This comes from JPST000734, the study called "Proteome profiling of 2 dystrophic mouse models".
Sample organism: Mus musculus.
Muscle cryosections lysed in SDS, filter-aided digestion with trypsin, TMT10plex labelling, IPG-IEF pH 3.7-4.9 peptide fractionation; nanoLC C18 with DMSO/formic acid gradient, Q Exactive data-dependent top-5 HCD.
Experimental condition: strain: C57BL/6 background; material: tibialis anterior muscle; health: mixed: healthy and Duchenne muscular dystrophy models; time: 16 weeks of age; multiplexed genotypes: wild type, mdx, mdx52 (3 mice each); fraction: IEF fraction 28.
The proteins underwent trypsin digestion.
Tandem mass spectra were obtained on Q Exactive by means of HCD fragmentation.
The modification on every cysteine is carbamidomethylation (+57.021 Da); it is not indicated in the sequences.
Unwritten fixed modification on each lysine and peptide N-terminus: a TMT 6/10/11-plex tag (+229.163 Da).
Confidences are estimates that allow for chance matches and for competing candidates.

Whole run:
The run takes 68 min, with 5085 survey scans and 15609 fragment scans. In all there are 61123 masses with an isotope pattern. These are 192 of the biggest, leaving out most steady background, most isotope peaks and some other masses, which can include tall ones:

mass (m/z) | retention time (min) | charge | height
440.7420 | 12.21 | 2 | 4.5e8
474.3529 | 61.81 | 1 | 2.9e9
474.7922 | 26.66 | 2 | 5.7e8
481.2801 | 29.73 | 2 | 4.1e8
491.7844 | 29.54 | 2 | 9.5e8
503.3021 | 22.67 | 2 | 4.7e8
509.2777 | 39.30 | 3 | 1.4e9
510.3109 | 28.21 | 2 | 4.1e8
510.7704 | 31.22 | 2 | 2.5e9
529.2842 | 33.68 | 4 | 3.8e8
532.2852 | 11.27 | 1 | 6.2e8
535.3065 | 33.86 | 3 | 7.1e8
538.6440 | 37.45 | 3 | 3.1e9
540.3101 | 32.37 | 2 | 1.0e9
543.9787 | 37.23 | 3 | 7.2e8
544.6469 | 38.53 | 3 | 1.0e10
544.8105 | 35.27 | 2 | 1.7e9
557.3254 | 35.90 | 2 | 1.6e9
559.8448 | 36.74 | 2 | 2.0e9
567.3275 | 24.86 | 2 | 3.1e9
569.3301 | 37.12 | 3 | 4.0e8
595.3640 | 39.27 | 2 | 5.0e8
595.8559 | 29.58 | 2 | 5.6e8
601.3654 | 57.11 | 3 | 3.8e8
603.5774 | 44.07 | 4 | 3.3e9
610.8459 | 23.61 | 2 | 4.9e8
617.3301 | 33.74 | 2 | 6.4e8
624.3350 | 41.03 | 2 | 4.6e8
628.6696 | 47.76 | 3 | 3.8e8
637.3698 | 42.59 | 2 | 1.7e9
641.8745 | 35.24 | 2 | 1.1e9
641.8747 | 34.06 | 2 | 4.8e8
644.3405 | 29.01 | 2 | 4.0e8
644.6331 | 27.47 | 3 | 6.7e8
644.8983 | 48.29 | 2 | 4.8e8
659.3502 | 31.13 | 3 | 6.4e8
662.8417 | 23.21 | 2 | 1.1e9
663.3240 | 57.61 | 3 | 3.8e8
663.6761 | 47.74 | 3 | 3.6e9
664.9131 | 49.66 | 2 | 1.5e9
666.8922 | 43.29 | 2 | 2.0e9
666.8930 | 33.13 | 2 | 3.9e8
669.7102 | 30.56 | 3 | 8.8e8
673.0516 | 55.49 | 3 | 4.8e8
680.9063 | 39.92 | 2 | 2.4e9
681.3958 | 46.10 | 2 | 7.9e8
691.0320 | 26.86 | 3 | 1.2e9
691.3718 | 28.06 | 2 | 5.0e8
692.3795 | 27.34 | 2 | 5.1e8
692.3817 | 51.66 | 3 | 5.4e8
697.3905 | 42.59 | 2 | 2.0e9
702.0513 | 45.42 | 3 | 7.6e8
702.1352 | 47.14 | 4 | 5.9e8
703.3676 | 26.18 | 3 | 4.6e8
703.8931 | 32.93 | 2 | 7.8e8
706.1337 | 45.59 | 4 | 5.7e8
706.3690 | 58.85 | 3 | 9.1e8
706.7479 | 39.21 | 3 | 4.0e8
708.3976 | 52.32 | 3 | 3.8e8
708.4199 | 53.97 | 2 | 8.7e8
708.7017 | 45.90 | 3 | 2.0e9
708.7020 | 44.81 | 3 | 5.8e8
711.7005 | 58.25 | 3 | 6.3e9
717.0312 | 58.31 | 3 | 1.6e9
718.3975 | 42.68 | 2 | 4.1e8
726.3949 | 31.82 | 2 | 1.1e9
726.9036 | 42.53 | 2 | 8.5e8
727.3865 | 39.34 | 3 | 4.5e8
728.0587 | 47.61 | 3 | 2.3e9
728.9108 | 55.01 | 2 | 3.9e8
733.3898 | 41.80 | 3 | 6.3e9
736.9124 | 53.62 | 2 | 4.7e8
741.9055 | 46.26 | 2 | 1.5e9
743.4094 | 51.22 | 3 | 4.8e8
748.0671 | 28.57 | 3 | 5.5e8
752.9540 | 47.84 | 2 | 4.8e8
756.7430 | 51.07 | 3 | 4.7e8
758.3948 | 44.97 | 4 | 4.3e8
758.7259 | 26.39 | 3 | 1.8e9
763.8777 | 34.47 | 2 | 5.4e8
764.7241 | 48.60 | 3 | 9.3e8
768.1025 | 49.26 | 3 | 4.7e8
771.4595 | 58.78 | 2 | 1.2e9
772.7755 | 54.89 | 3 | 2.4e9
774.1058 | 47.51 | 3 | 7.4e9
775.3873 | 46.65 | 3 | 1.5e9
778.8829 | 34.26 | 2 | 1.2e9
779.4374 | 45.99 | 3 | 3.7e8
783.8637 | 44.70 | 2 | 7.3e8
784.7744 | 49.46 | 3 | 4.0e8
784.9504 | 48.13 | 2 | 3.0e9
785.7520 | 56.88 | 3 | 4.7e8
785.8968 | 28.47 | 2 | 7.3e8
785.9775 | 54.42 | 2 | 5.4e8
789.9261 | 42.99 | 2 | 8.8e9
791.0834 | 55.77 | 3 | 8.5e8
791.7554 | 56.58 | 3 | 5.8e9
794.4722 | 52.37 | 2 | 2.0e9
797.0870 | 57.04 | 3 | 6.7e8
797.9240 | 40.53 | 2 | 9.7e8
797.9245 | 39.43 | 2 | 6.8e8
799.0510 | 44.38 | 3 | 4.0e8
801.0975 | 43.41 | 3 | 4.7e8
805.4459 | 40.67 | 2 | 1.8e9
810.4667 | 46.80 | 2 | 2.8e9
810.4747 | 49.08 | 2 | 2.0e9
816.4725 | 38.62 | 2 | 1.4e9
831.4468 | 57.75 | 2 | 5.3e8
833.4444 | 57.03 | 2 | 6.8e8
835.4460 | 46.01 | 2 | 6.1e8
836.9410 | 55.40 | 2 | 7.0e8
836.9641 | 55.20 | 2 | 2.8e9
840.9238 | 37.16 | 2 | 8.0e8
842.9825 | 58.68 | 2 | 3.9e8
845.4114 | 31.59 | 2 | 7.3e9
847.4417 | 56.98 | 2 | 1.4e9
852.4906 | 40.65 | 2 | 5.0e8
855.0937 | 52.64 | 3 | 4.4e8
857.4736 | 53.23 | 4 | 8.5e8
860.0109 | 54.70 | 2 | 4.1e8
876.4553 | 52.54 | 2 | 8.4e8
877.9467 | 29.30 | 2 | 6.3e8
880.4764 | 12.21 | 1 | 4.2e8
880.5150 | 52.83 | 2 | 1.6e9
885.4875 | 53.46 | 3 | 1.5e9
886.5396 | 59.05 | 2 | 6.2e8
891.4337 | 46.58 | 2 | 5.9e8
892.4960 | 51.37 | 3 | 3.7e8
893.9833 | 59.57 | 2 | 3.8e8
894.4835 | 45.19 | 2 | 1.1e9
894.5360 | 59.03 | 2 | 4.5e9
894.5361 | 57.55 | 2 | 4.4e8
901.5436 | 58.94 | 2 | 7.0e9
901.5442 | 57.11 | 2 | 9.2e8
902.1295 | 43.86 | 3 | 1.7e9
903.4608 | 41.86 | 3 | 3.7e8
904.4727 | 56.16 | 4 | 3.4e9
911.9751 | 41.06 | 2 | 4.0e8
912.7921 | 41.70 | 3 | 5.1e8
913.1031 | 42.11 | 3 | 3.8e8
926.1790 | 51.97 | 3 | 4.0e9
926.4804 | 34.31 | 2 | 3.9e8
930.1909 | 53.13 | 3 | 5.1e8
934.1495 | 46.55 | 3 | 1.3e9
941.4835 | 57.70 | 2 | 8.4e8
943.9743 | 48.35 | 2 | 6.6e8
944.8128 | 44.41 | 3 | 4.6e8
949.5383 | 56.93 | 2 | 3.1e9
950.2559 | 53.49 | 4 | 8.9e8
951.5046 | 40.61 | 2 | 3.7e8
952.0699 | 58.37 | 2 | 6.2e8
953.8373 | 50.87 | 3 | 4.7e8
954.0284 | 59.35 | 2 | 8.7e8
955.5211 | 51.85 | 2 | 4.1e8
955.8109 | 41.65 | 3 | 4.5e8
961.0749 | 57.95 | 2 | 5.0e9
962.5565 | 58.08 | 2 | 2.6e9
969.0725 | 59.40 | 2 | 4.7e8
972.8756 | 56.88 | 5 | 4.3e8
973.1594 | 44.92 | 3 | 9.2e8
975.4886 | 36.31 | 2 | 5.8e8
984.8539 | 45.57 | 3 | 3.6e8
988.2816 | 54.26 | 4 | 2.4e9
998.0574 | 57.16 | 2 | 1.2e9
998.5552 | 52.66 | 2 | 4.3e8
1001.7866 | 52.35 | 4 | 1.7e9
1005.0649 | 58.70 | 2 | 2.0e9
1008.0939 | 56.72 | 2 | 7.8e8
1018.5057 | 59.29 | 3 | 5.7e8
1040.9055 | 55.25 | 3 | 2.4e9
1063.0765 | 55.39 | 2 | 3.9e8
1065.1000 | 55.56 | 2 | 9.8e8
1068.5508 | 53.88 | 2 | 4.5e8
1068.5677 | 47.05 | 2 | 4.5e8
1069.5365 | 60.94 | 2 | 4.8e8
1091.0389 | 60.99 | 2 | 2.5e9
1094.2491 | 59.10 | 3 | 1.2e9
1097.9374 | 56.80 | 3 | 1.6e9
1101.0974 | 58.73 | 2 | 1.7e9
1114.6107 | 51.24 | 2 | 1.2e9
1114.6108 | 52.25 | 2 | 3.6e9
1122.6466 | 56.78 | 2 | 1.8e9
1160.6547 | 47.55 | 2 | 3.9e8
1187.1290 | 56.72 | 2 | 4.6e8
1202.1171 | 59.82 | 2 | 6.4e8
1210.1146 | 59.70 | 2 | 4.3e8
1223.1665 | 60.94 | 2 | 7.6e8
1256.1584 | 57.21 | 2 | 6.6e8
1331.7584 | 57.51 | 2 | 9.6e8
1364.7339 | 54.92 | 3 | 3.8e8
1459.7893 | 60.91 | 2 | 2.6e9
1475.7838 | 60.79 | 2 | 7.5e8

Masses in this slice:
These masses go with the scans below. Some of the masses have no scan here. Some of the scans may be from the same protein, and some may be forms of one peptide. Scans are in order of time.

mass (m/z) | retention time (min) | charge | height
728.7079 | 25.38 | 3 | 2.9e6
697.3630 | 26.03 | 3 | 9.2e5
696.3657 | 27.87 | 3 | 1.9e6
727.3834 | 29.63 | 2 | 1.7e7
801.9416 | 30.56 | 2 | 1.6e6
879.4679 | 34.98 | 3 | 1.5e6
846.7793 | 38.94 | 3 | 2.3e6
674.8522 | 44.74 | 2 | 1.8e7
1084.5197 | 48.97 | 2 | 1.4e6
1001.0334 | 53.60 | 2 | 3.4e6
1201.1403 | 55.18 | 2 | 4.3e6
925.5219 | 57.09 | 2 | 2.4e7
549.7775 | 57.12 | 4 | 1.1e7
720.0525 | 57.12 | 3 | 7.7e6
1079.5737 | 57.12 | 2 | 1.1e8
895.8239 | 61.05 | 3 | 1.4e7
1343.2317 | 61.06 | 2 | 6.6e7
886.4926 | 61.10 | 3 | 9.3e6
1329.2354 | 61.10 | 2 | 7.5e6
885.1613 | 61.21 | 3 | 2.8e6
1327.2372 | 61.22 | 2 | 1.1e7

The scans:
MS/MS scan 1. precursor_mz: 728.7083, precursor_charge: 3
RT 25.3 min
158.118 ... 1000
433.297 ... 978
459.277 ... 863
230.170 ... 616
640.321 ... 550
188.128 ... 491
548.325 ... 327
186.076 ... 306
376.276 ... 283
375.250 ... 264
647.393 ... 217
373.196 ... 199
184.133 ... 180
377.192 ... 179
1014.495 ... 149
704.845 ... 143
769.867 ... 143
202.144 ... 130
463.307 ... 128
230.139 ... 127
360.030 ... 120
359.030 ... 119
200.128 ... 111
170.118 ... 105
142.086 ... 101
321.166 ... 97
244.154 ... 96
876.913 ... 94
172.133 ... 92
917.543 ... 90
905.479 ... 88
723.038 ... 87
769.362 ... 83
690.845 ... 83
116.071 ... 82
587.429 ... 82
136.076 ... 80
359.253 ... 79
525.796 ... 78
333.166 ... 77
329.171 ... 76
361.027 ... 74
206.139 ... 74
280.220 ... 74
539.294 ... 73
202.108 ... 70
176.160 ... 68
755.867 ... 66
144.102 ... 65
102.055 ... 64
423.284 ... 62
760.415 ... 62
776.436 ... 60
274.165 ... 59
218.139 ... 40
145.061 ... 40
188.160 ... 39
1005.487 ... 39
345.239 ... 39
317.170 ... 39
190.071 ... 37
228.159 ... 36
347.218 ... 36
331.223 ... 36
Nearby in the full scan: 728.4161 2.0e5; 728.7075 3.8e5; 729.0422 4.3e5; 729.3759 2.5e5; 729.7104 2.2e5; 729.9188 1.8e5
Candidate peptides:
1. KGTGDCSDEEVDGK, very strong
Protein: Myosin-9 (Myh9, Q8VDD5)
Fragment ions: 102.06 = imm(E); 230.17 = whole tag; 359.25 = y1-NH3; 376.28 = y1; 433.30 = y2; 459.28 = b5++; 539.29 = b6++; 548.33 = y3; 587.43 = b1; 640.32 = b8++; 647.39 = y4; 704.85 = b9++; 723.04 = prec-NH3+++; 769.36 = b10++; 769.87 = b10++ M+1; 776.44 = y5; 905.48 = y6; 917.54 = b5

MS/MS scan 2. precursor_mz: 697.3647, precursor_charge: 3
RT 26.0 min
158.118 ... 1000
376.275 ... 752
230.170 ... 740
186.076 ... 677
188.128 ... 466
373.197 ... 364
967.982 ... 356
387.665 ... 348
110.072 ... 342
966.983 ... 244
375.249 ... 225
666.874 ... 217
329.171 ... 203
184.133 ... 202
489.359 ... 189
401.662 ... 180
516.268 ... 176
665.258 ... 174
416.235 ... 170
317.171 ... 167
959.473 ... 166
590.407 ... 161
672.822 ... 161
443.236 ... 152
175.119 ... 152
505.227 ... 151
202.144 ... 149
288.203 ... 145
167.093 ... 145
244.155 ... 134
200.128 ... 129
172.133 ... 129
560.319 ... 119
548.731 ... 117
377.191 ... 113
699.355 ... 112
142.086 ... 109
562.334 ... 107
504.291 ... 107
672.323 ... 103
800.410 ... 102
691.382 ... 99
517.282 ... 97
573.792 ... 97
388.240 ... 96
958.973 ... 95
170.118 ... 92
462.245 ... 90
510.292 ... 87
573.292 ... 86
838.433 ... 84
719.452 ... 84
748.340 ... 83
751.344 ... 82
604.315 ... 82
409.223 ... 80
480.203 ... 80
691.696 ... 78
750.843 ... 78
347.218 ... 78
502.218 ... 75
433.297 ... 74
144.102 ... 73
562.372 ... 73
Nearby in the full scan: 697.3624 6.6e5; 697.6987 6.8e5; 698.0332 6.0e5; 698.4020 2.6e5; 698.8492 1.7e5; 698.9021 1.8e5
Candidate peptides:
1. GETSGRVDD[Dehydrated]NEETIK, weak
2. GETSGRVDDNE[Dehydrated]ETIK, very weak
Protein: Adenylate kinase isoenzyme 1 (Ak1, Q9R0Y5)
Fragment ions, assuming the first: 230.17 = whole tag; 376.28 = y1; 388.24 = a2; 409.22 = b6++; 416.24 = b2; 489.36 = y2; 516.27 = b8++; 517.28 = b3; 590.41 = y3; 604.32 = b4; 691.70 = prec-NH3+++; 719.45 = y4; 750.84 = b12++; 751.34 = b12++ M+1; 800.41 = b6-NH3

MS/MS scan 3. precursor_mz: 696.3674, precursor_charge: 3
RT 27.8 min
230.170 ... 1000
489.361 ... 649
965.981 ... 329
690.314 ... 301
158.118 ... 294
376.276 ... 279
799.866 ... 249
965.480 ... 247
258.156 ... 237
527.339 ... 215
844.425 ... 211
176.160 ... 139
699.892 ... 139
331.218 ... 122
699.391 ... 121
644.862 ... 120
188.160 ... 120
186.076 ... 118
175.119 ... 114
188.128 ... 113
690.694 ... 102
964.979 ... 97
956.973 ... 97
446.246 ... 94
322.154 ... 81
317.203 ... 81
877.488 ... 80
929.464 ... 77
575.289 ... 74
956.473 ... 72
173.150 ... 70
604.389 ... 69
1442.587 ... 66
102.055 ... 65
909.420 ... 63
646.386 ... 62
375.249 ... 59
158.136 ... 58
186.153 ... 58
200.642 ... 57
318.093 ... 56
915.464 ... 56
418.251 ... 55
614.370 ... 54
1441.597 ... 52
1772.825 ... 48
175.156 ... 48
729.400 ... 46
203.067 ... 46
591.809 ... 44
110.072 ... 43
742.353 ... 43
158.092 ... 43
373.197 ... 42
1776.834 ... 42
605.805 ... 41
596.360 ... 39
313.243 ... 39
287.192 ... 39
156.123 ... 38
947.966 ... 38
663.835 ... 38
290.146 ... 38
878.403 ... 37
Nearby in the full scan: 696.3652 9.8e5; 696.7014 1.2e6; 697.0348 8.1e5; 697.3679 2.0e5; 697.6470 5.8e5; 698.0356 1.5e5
Candidate peptides:
1. SEEDM[Dioxidation]KGSEDLK, strong
Protein: Myoglobin (Mb, P04247)
Fragment ions: 102.06 = imm(E); 230.17 = whole tag; 317.20 = b1; 376.28 = y1; 418.25 = a2; 446.25 = b2; 489.36 = y2; 575.29 = b3; 604.39 = y3; 605.81 = b6++; 690.31 = b4; 690.69 = prec-NH3+++; 699.39 = y8++; 699.89 = y8++ M+1; 742.35 = b9++; 799.87 = b10++; 877.49 = y6

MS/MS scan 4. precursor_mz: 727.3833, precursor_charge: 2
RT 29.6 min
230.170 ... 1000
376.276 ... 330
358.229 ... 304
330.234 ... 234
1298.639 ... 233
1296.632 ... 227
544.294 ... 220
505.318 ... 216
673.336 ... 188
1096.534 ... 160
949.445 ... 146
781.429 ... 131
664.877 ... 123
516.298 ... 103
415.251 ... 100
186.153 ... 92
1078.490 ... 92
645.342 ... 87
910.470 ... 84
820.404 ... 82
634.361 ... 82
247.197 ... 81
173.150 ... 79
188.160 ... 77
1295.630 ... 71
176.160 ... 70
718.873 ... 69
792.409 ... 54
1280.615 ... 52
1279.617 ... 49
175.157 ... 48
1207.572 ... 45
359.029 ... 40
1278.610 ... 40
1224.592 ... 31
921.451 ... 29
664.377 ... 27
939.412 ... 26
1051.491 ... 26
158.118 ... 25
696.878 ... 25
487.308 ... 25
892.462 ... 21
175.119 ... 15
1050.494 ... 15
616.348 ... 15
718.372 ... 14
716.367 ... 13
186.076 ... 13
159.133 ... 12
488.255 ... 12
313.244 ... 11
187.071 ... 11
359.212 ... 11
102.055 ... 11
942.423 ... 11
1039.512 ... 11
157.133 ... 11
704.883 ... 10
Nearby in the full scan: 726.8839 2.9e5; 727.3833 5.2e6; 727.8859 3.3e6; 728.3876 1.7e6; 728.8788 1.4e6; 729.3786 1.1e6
Candidate peptides:
1. QGEEFEQ[Deamidated]K, very strong
Protein: Adenylate kinase isoenzyme 1 (Ak1, Q9R0Y5)
Fragment ions: 102.06 = imm(E); 187.07 = int GE; 230.17 = whole tag; 330.23 = a1; 358.23 = b1; 376.28 = y1; 415.25 = b2; 487.31 = y2-H2O; 505.32 = y2; 516.30 = a3; 544.29 = b3; 616.35 = y3-H2O; 634.36 = y3; 645.34 = a4; 673.34 = b4; 718.37 = prec-H2O++; 718.87 = prec-NH3++; 781.43 = y4; 792.41 = a5; 820.40 = b5; 892.46 = y5-H2O; 910.47 = y5; 921.45 = a6; 949.45 = b6; 1039.51 = y6; 1050.49 = a7; 1078.49 = b7; 1096.53 = y7

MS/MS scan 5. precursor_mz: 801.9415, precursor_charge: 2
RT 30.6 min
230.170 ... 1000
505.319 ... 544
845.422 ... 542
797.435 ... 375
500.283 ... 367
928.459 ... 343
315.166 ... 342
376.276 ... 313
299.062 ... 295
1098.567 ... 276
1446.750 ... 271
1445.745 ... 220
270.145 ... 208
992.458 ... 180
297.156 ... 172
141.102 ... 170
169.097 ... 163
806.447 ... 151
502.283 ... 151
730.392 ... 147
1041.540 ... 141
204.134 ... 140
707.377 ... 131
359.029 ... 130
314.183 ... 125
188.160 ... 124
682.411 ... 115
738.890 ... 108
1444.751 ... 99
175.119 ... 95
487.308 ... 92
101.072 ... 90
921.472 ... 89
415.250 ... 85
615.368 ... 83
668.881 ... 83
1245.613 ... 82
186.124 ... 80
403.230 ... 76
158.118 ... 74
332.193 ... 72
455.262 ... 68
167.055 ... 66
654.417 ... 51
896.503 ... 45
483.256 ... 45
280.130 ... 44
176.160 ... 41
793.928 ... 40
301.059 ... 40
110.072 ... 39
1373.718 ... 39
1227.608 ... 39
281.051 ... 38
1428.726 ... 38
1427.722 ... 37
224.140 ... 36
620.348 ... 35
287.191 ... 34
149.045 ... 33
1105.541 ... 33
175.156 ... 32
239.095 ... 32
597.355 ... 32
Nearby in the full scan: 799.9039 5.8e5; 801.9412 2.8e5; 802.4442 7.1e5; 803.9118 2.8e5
Candidate peptides:
1. KDRSDEK with a calcium ion in place of two protons (+37.947 Da); the site is not settled, strong
Protein: RNA-binding protein with serine-rich domain 1 (Rnps1, Q99M28)
Fragment ions: 230.17 = whole tag; 376.28 = y1; 487.31 = y2-H2O; 505.32 = y2; 620.35 = y3; 707.38 = y4; 896.50 = b3; 1098.57 = b5; 1227.61 = b6

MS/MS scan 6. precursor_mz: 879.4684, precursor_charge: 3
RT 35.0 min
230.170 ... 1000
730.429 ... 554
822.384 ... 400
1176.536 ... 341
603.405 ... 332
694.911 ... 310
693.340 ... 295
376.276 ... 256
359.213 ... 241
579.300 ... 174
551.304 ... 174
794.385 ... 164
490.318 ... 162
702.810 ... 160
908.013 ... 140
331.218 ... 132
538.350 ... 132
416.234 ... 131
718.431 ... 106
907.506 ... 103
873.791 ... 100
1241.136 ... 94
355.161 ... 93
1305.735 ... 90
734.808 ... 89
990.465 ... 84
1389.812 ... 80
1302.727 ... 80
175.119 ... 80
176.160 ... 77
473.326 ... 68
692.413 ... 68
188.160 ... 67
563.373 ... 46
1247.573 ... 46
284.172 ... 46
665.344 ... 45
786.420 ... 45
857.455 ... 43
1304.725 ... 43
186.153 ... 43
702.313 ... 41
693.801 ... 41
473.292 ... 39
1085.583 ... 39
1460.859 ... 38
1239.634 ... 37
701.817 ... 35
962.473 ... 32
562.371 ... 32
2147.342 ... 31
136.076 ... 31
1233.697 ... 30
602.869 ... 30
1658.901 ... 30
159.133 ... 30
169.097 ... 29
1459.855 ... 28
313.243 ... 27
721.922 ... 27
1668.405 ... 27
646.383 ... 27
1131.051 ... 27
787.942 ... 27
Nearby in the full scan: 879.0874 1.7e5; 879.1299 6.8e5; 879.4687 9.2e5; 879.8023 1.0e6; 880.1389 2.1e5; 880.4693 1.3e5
Candidate peptides:
1. EGYNEPAADAPSEKDLNK as its M+1 isotope, very strong
Protein: E3 ubiquitin-protein ligase UBR3 (Ubr3, Q5U430)
Fragment ions: 136.08 = imm(Y); 169.10 = int PA; 230.17 = whole tag; 331.22 = a1; 355.16 = int PAAD; 359.21 = b1; 376.28 = y1; 416.23 = b2; 473.29 = y2-NH3; 490.32 = y2; 538.35 = y5++; 551.30 = a3; 579.30 = b3; 602.87 = y6++; 603.41 = y3; 646.38 = y7++; 665.34 = a4; 693.34 = b4; 694.91 = y8++; 718.43 = y4; 721.92 = y9-NH3++; 730.43 = y9++; 786.42 = int PSEKD; 787.94 = y10++; 794.39 = a5; 822.38 = b5; 907.51 = y13++; 908.01 = y13++ M+1; 962.47 = a7; 990.47 = b7; 1176.54 = b9; 1247.57 = b10; 1459.86 = y9; 1460.86 = y9 M+1

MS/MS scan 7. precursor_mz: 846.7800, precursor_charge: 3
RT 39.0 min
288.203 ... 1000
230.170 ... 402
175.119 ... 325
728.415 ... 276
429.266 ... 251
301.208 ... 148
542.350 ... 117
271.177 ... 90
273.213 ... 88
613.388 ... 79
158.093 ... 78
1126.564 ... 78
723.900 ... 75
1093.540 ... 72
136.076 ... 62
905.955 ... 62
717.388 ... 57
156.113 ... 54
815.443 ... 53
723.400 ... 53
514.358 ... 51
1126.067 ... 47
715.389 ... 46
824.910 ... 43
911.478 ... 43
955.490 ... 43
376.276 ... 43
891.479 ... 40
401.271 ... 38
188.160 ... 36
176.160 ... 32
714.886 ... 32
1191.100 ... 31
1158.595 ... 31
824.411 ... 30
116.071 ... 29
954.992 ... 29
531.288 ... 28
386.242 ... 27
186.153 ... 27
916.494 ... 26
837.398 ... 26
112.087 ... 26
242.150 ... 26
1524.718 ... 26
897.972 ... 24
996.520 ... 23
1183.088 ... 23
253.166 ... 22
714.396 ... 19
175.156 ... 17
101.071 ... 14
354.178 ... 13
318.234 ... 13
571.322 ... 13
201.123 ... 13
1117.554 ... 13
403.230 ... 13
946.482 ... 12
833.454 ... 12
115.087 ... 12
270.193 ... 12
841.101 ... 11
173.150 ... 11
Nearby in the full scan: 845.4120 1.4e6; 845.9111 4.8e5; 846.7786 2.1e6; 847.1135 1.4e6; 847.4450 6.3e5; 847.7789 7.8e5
Candidate peptides:
1. AQLADYSDQNKESVQDLR, very strong
Protein: Syntaxin-binding protein 4 (Stxbp4, Q9WV89)
Fragment ions: 101.07 = imm(Q); 112.09 = imm(R-NH3); 136.08 = imm(Y); 158.09 = y1-NH3; 175.12 = y1; 230.17 = whole tag; 242.15 = int QL; 270.19 = y2-H2O; 271.18 = y2-NH3; 273.21 = a1; 288.20 = y2; 301.21 = b1; 401.27 = a2; 403.23 = y3; 429.27 = b2; 514.36 = a3; 531.29 = y4; 542.35 = b3; 613.39 = b4; 714.40 = y10-H2O++; 714.89 = y10-NH3++; 715.39 = y10-NH3++ M+1; 717.39 = y6; 723.40 = y10++; 723.90 = y10++ M+1; 728.42 = b5; 841.10 = prec-NH3+++; 891.48 = b6; 905.96 = y13++; 911.48 = b12++; 946.48 = b13-NH3++; 954.99 = b13++; 955.49 = b13++ M+1; 1093.54 = b8; 1117.55 = b16-NH3++; 1126.07 = b16++; 1126.56 = b16++ M+1

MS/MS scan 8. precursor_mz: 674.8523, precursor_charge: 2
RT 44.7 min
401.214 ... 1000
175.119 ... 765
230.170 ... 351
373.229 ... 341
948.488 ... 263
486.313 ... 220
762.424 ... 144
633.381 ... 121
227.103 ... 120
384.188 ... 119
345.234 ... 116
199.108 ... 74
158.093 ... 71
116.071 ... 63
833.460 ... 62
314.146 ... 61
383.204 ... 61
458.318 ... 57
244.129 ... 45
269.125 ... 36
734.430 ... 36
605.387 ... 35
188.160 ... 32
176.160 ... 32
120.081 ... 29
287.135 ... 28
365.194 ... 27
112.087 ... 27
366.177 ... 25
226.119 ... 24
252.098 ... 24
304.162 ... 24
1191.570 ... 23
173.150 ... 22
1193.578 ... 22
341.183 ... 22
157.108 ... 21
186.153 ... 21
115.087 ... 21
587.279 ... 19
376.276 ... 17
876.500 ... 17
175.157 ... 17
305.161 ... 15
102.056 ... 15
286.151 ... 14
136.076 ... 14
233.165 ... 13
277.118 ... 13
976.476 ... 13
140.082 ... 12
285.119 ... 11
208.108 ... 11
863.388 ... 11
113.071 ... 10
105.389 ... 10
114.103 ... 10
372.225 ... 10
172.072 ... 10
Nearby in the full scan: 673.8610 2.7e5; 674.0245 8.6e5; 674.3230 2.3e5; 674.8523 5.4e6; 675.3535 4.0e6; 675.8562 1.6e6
Candidate peptides:
1. E[Methyl]LFEADPER, strong
Protein: Glucose-6-phosphate isomerase (Gpi, P06745)
Fragment ions: 102.06 = imm(E); 112.09 = imm(R-NH3); 120.08 = imm(F); 157.11 = y1-H2O; 158.09 = y1-NH3; 175.12 = y1; 199.11 = int PE-CO; 227.10 = int PE; 230.17 = whole tag; 277.12 = int FE; 286.15 = y2-H2O; 287.14 = y2-NH3; 304.16 = y2; 345.23 = a1; 373.23 = b1; 383.20 = y3-H2O; 384.19 = y3-NH3; 401.21 = y3; 458.32 = a2; 486.31 = b2; 587.28 = y5; 605.39 = a3; 633.38 = b3; 734.43 = a4; 762.42 = b4; 833.46 = b5; 863.39 = y7; 948.49 = b6; 976.48 = y8

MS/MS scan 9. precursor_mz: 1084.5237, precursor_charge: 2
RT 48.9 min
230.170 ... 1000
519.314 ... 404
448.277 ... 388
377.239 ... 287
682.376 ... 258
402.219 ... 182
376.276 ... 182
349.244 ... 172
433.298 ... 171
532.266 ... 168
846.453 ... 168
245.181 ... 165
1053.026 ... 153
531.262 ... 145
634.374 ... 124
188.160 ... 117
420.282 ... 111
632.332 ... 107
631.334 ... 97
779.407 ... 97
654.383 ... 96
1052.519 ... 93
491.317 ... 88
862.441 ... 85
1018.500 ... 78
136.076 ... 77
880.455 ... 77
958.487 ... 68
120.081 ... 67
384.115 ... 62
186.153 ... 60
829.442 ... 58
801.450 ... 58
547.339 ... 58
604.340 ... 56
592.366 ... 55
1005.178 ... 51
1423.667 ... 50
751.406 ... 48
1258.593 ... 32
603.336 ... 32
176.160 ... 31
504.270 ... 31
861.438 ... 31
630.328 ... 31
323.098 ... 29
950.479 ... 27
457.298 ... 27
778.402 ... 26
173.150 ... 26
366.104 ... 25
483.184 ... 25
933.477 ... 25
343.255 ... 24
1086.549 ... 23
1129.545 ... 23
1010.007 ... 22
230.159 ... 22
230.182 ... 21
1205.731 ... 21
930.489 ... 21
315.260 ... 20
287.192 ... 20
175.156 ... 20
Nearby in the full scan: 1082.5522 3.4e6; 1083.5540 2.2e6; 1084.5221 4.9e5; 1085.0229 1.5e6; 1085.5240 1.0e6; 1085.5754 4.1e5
Candidate peptides:
1. FAAYFQ[Deamidated]QGDM[Oxidation]ESNGK, strong
Protein: Glucose-6-phosphate isomerase (Gpi, P06745)
Fragment ions: 120.08 = imm(F); 136.08 = imm(Y); 230.17 = whole tag; 349.24 = a1; 376.28 = y1; 377.24 = b1; 420.28 = a2; 433.30 = y2; 448.28 = b2; 491.32 = a3; 519.31 = b3; 547.34 = y3; 634.37 = y4; 654.38 = a4; 682.38 = b4; 801.45 = a5; 829.44 = b5; 846.45 = y6-CH4SO; 930.49 = a6; 958.49 = b6; 1018.50 = y8-CH4SO; 1052.52 = prec-CH4SO++; 1053.03 = prec-CH4SO++ M+1; 1086.55 = b7; 1258.59 = b9

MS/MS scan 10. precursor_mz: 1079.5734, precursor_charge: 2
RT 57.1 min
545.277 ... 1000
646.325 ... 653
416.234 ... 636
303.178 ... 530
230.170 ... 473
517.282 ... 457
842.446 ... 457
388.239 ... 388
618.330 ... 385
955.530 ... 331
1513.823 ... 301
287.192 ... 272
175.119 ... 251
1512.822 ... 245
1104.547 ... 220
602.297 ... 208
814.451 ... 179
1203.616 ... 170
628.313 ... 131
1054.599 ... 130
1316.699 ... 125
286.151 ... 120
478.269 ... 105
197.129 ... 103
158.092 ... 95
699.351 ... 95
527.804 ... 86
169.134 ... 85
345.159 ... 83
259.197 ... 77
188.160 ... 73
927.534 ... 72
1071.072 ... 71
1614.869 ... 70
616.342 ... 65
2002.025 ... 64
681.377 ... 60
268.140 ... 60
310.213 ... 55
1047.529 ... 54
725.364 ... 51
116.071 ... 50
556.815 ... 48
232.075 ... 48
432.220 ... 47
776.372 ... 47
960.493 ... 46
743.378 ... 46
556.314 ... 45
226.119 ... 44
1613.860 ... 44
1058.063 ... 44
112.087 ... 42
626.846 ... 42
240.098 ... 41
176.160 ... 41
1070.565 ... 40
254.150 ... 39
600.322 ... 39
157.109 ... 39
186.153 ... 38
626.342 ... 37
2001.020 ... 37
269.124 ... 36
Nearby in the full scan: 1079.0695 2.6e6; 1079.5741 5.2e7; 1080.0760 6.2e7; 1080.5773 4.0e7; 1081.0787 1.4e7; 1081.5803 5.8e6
Candidate peptides:
1. GEETPVIVGSALCALEQR, very strong
Protein: Elongation factor Tu, mitochondrial (Tufm, Q8BFR5)
Fragment ions: 112.09 = imm(R-NH3); 157.11 = y1-H2O; 158.09 = y1-NH3; 169.13 = int PV-CO; 175.12 = y1; 197.13 = int PV; 230.17 = whole tag; 232.08 = int CA; 259.20 = a1; 286.15 = y2-NH3; 287.19 = b1; 303.18 = y2; 310.21 = int PVI; 345.16 = int ALC; 388.24 = a2; 416.23 = b2; 432.22 = y3; 517.28 = a3; 545.28 = b3; 616.34 = y5; 618.33 = a4; 628.31 = b4-H2O; 646.33 = b4; 725.36 = b5-H2O; 743.38 = b5; 776.37 = y6; 814.45 = a6; 842.45 = b6; 927.53 = a7; 955.53 = b7; 960.49 = y8; 1047.53 = y9; 1054.60 = b8; 1070.57 = prec-H2O++; 1071.07 = prec-H2O++ M+1; 1104.55 = y10; 1203.62 = y11; 1316.70 = y12; 1512.82 = y14; 1513.82 = y14 M+1

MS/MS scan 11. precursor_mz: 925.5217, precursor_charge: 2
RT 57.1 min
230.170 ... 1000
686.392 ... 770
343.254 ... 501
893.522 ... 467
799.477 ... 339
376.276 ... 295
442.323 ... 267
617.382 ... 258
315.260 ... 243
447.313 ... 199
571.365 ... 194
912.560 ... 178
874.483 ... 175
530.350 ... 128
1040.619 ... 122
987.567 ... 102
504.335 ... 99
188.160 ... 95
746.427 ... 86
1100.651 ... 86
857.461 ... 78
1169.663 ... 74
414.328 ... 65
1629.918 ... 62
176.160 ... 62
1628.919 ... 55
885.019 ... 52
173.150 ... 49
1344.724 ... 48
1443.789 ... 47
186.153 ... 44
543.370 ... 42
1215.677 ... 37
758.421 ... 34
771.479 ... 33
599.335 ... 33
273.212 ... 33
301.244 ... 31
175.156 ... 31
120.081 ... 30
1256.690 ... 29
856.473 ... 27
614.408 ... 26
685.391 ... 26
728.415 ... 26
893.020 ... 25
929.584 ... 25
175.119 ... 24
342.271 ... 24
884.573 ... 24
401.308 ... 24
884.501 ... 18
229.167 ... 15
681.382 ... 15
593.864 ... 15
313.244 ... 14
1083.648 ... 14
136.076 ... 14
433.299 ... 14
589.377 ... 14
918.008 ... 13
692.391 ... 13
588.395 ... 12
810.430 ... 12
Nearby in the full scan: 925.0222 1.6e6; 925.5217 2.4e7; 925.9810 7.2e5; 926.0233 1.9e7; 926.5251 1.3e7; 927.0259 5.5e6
Candidate peptides:
1. LVEDLIQESM[Oxidation]AK, very strong
Protein: DnaJ homolog subfamily C member 28 (Dnajc28, Q8VCE1)
Fragment ions: 230.17 = whole tag; 315.26 = a1; 343.25 = b1; 376.28 = y1; 414.33 = a2; 442.32 = b2; 447.31 = y2; 530.35 = y3-CH4SO; 543.37 = a3; 571.37 = b3; 617.38 = y4-CH4SO; 681.38 = y4; 686.39 = b4; 746.43 = y5-CH4SO; 771.48 = a5; 799.48 = b5; 810.43 = y5; 874.48 = y6-CH4SO; 893.52 = prec-CH4SO++; 912.56 = b6; 987.57 = y7-CH4SO; 1040.62 = b7; 1100.65 = y8-CH4SO; 1169.66 = b8; 1215.68 = y9-CH4SO; 1256.69 = b9; 1344.72 = y10-CH4SO; 1443.79 = y11-CH4SO

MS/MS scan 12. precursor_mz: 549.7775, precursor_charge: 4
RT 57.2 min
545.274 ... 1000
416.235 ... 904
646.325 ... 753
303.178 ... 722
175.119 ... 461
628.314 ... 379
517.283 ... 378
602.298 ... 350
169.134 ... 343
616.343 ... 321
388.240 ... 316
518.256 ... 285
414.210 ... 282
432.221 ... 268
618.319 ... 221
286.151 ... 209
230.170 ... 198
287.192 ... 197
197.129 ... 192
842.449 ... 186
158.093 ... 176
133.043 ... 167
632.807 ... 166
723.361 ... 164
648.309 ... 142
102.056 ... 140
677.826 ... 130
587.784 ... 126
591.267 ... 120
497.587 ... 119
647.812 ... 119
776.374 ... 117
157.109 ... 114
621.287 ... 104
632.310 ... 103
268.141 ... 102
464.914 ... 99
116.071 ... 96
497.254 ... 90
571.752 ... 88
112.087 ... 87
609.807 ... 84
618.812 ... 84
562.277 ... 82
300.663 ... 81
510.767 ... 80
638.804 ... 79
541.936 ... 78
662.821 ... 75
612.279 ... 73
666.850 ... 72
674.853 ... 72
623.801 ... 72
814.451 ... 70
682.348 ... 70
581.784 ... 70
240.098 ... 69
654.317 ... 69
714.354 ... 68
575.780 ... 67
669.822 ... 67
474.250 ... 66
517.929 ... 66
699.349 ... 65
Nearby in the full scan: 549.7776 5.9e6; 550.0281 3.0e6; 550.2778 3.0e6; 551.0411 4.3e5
Candidate peptides: unassigned

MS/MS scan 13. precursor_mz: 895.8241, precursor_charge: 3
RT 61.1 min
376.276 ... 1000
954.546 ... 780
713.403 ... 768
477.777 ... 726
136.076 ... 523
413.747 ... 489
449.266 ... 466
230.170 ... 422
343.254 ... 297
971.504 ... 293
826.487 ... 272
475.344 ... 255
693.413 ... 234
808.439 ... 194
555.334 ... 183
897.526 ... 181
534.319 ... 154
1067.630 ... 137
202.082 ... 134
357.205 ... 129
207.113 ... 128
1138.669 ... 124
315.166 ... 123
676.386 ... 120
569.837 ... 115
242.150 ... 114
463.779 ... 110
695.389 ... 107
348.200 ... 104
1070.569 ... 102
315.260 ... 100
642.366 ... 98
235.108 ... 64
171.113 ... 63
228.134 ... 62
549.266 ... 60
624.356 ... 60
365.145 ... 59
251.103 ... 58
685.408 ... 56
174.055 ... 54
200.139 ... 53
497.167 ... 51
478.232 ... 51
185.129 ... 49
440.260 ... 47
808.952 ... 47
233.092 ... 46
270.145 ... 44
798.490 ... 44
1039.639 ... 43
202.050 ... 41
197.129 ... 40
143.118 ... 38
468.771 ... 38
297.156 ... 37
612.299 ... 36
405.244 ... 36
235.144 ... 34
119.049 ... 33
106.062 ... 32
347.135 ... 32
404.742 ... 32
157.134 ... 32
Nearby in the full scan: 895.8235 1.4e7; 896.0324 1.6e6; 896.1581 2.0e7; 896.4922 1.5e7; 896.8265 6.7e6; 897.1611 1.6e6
Candidate peptides:
1. LPDSALAGLAYSNLVYDW[Dioxidation]VK, strong
Protein: Protein-cysteine N-palmitoyltransferase HHAT-like protein (Hhatl, Q9D1G3)
Fragment ions: 136.08 = imm(Y); 143.12 = int GL-CO; 157.13 = int AL-CO; 171.11 = int GL; 185.13 = int AL; 200.14 = int NL-CO; 202.08 = int SN; 207.11 = int AY-CO; 228.13 = int NL; 230.17 = whole tag; 233.09 = int YS-H2O; 235.11 = int AY; 242.15 = int LAG; 251.10 = int YS; 297.16 = int SNL-H2O; 315.17 = int SNL; 315.26 = a1; 343.25 = b1; 347.14 = int YSN-H2O; 365.15 = int YSN; 376.28 = y1; 475.34 = y2; 478.23 = int YSNL; 497.17 = int YDW[Dioxidation]; 555.33 = b3; 624.36 = b4-H2O; 642.37 = b4; 676.39 = y3-NH3; 685.41 = a5; 693.41 = y3; 695.39 = b5-H2O; 713.40 = b5; 798.49 = a6; 808.44 = y4; 826.49 = b6; 897.53 = b7; 954.55 = b8; 971.50 = y5; 1039.64 = a9; 1067.63 = b9; 1070.57 = y6; 1138.67 = b10

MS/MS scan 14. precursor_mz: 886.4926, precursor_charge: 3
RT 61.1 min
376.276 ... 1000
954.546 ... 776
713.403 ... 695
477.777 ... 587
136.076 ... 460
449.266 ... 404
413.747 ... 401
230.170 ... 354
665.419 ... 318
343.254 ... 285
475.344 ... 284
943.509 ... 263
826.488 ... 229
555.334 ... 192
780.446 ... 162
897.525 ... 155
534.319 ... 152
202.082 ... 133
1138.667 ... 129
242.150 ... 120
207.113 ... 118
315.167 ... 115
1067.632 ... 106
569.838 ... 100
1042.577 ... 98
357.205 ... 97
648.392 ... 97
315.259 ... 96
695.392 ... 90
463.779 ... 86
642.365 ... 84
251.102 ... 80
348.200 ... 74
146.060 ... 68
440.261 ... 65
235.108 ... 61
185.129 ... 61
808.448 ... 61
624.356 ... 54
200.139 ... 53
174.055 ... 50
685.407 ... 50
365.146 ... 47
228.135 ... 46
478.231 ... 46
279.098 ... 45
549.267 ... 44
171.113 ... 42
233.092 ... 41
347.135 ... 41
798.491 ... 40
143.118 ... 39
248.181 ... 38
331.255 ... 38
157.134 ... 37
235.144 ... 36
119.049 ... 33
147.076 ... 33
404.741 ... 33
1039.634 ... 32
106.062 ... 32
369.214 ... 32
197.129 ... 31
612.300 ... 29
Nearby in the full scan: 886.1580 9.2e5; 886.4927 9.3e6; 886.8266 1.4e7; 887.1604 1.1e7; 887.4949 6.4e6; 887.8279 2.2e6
Relative to scan 13, this peptide measures about 27.99 Da lighter. The peaks in common include scan 13's b5, b6, b7, b8, b9, b10, y1 and y2. Shifted by that mass: that scan's y3 to 665.42, y4 to 780.45, y5 to 943.51, y6 to 1042.58.
Candidate peptides:
1. LPDSALAGLAYSNLVYDW[Trp->Kynurenin]VK, strong
Protein: Protein-cysteine N-palmitoyltransferase HHAT-like protein (Hhatl, Q9D1G3)
Fragment ions: 136.08 = imm(Y); 143.12 = int GL-CO; 157.13 = int AL-CO; 171.11 = int GL; 185.13 = int AL; 200.14 = int NL-CO; 202.08 = int SN; 207.11 = int AY-CO; 228.14 = int NL; 230.17 = whole tag; 233.09 = int YS-H2O; 235.11 = int AY; 242.15 = int LAG; 251.10 = int YS; 279.10 = int YD; 315.17 = int SNL; 315.26 = a1; 343.25 = b1; 347.14 = int YSN-H2O; 365.15 = int YSN; 376.28 = y1; 475.34 = y2; 478.23 = int YSNL; 555.33 = b3; 624.36 = b4-H2O; 642.37 = b4; 648.39 = y3-NH3; 665.42 = y3; 685.41 = a5; 695.39 = b5-H2O; 713.40 = b5; 780.45 = y4; 798.49 = a6; 826.49 = b6; 897.53 = b7; 943.51 = y5; 954.55 = b8; 1039.63 = a9; 1042.58 = y6; 1067.63 = b9; 1138.67 = b10

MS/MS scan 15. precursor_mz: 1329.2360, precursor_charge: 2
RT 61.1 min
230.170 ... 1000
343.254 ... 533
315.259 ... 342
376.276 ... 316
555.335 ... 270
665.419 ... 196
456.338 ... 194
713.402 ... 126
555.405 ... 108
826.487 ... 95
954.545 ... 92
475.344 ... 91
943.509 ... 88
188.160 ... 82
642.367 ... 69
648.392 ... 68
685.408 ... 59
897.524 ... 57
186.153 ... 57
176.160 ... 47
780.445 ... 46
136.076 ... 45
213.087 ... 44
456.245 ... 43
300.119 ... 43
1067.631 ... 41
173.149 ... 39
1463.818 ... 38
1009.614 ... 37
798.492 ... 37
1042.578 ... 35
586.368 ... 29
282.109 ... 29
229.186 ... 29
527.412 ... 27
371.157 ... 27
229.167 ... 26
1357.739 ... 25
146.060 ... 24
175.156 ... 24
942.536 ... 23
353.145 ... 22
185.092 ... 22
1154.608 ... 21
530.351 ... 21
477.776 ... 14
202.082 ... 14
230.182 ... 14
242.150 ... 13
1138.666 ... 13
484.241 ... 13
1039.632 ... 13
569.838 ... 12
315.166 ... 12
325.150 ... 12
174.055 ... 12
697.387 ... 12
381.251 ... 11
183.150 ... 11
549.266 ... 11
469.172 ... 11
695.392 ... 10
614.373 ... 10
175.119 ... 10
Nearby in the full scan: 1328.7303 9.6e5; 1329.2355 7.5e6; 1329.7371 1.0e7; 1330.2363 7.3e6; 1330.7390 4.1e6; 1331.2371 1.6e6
Same neutral mass as scan 14, at another charge and at about the same time. The peaks in common include that scan's b9, b10, y1, y2, y3, y4, y5 and y6.
Candidate peptides:
1. LPDSALAGLAYSNLVYDW[Trp->Kynurenin]VK, strong
Protein: Protein-cysteine N-palmitoyltransferase HHAT-like protein (Hhatl, Q9D1G3)
Fragment ions: 136.08 = imm(Y); 185.09 = int PD-CO; 202.08 = int SN; 213.09 = int PD; 230.17 = whole tag; 242.15 = int LAG; 282.11 = int PDS-H2O; 300.12 = int PDS; 315.17 = int SNL; 315.26 = a1; 343.25 = b1; 371.16 = int PDSA; 376.28 = y1; 469.17 = int YDW[Trp->Kynurenin]; 475.34 = y2; 484.24 = int PDSAL; 555.34 = b3; 614.37 = a4; 642.37 = b4; 648.39 = y3-NH3; 665.42 = y3; 685.41 = a5; 695.39 = b5-H2O; 713.40 = b5; 780.45 = y4; 798.49 = a6; 826.49 = b6; 897.52 = b7; 943.51 = y5; 954.55 = b8; 1039.63 = a9; 1042.58 = y6; 1067.63 = b9; 1138.67 = b10

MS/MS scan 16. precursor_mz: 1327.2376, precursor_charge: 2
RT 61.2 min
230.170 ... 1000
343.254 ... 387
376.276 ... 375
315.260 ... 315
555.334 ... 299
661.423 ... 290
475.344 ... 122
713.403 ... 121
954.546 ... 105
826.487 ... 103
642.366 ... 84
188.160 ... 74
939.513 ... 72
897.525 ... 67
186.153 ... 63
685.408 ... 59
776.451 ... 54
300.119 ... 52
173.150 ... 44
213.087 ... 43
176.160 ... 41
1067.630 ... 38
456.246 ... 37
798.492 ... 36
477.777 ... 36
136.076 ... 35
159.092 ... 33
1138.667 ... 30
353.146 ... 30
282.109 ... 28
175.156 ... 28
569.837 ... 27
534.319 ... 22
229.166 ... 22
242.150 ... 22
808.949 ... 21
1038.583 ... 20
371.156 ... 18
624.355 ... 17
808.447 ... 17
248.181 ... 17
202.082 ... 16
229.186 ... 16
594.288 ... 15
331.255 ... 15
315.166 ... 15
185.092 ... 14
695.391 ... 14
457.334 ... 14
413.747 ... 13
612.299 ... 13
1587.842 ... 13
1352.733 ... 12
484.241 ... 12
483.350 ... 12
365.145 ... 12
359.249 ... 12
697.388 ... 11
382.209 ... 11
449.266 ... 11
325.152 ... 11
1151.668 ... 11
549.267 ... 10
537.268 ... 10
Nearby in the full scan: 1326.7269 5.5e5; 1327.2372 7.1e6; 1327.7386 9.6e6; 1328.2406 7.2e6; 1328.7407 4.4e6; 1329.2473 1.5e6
Compared with scan 14, this peptide measures about 4.00 Da lighter. The peaks in common include scan 14's b5, b6, b7, b8, b9, b10, y1 and y2. Shifted by that mass: that scan's y3 to 661.42, y4 to 776.45, y5 to 939.51, y6 to 1038.58.
Candidate peptides:
1. LPDSALAGLAYSNLVYDWVK, very strong
Protein: Protein-cysteine N-palmitoyltransferase HHAT-like protein (Hhatl, Q9D1G3)
Fragment ions: 136.08 = imm(Y); 159.09 = imm(W); 185.09 = int PD-CO; 202.08 = int SN; 213.09 = int PD; 230.17 = whole tag; 242.15 = int LAG; 282.11 = int PDS-H2O; 300.12 = int PDS; 315.17 = int SNL; 315.26 = a1; 343.25 = b1; 359.25 = y1-NH3; 365.15 = int YSN; 371.16 = int PDSA; 376.28 = y1; 457.33 = y2-H2O; 475.34 = y2; 484.24 = int PDSAL; 555.33 = b3; 624.36 = b4-H2O; 642.37 = b4; 661.42 = y3; 685.41 = a5; 695.39 = b5-H2O; 713.40 = b5; 776.45 = y4; 798.49 = a6; 826.49 = b6; 897.53 = b7; 939.51 = y5; 954.55 = b8; 1038.58 = y6; 1067.63 = b9; 1138.67 = b10; 1151.67 = y7; 1352.73 = y9

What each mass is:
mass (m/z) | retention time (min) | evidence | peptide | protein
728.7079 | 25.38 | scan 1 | KGTGDCSDEEVDGK | Myh9
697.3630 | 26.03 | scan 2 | GETSGRVDD[Dehydrated]NEETIK (site uncertain) | Ak1
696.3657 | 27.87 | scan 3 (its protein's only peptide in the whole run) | SEEDM[Dioxidation]KGSEDLK | Mb (rests on one peptide)
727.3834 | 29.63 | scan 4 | QGEEFEQ[Deamidated]K | Ak1
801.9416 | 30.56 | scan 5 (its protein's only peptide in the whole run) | KDRSDEK, carrying a calcium ion in place of two protons (+37.947 Da) at an undetermined site | Rnps1 (rests on one peptide)
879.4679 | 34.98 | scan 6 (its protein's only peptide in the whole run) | EGYNEPAADAPSEKDLNK as its M+1 isotope | Ubr3 (rests on one peptide)
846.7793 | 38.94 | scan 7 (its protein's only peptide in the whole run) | AQLADYSDQNKESVQDLR | Stxbp4 (rests on one peptide)
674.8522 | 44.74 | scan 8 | E[Methyl]LFEADPER | Gpi
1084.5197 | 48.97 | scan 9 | FAAYFQ[Deamidated]QGDM[Oxidation]ESNGK | Gpi
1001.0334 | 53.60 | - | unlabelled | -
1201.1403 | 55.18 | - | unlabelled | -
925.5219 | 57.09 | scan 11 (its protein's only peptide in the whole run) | LVEDLIQESM[Oxidation]AK | Dnajc28 (rests on one peptide)
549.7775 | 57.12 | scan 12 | unlabelled | -
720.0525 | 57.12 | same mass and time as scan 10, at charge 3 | GEETPVIVGSALCALEQR | Tufm
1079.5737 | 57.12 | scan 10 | GEETPVIVGSALCALEQR | Tufm
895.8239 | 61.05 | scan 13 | LPDSALAGLAYSNLVYDW[Dioxidation]VK | Hhatl
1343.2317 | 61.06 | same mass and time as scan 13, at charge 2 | LPDSALAGLAYSNLVYDW[Dioxidation]VK | Hhatl
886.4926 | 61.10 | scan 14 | LPDSALAGLAYSNLVYDW[Trp->Kynurenin]VK | Hhatl
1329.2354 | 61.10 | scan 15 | LPDSALAGLAYSNLVYDW[Trp->Kynurenin]VK | Hhatl
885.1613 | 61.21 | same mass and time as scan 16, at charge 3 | LPDSALAGLAYSNLVYDWVK | Hhatl
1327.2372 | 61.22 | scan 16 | LPDSALAGLAYSNLVYDWVK | Hhatl

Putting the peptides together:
- Scans 2 and 4: 2 peptides of Adenylate kinase isoenzyme 1 (Ak1, Q9R0Y5). These scans cover residues 101-108 and 133-147 of its 194 residues.
- Scans 8 and 9: 2 peptides of Glucose-6-phosphate isomerase (Gpi, P06745). These scans cover residues 28-36 and 348-362 of its 558 residues.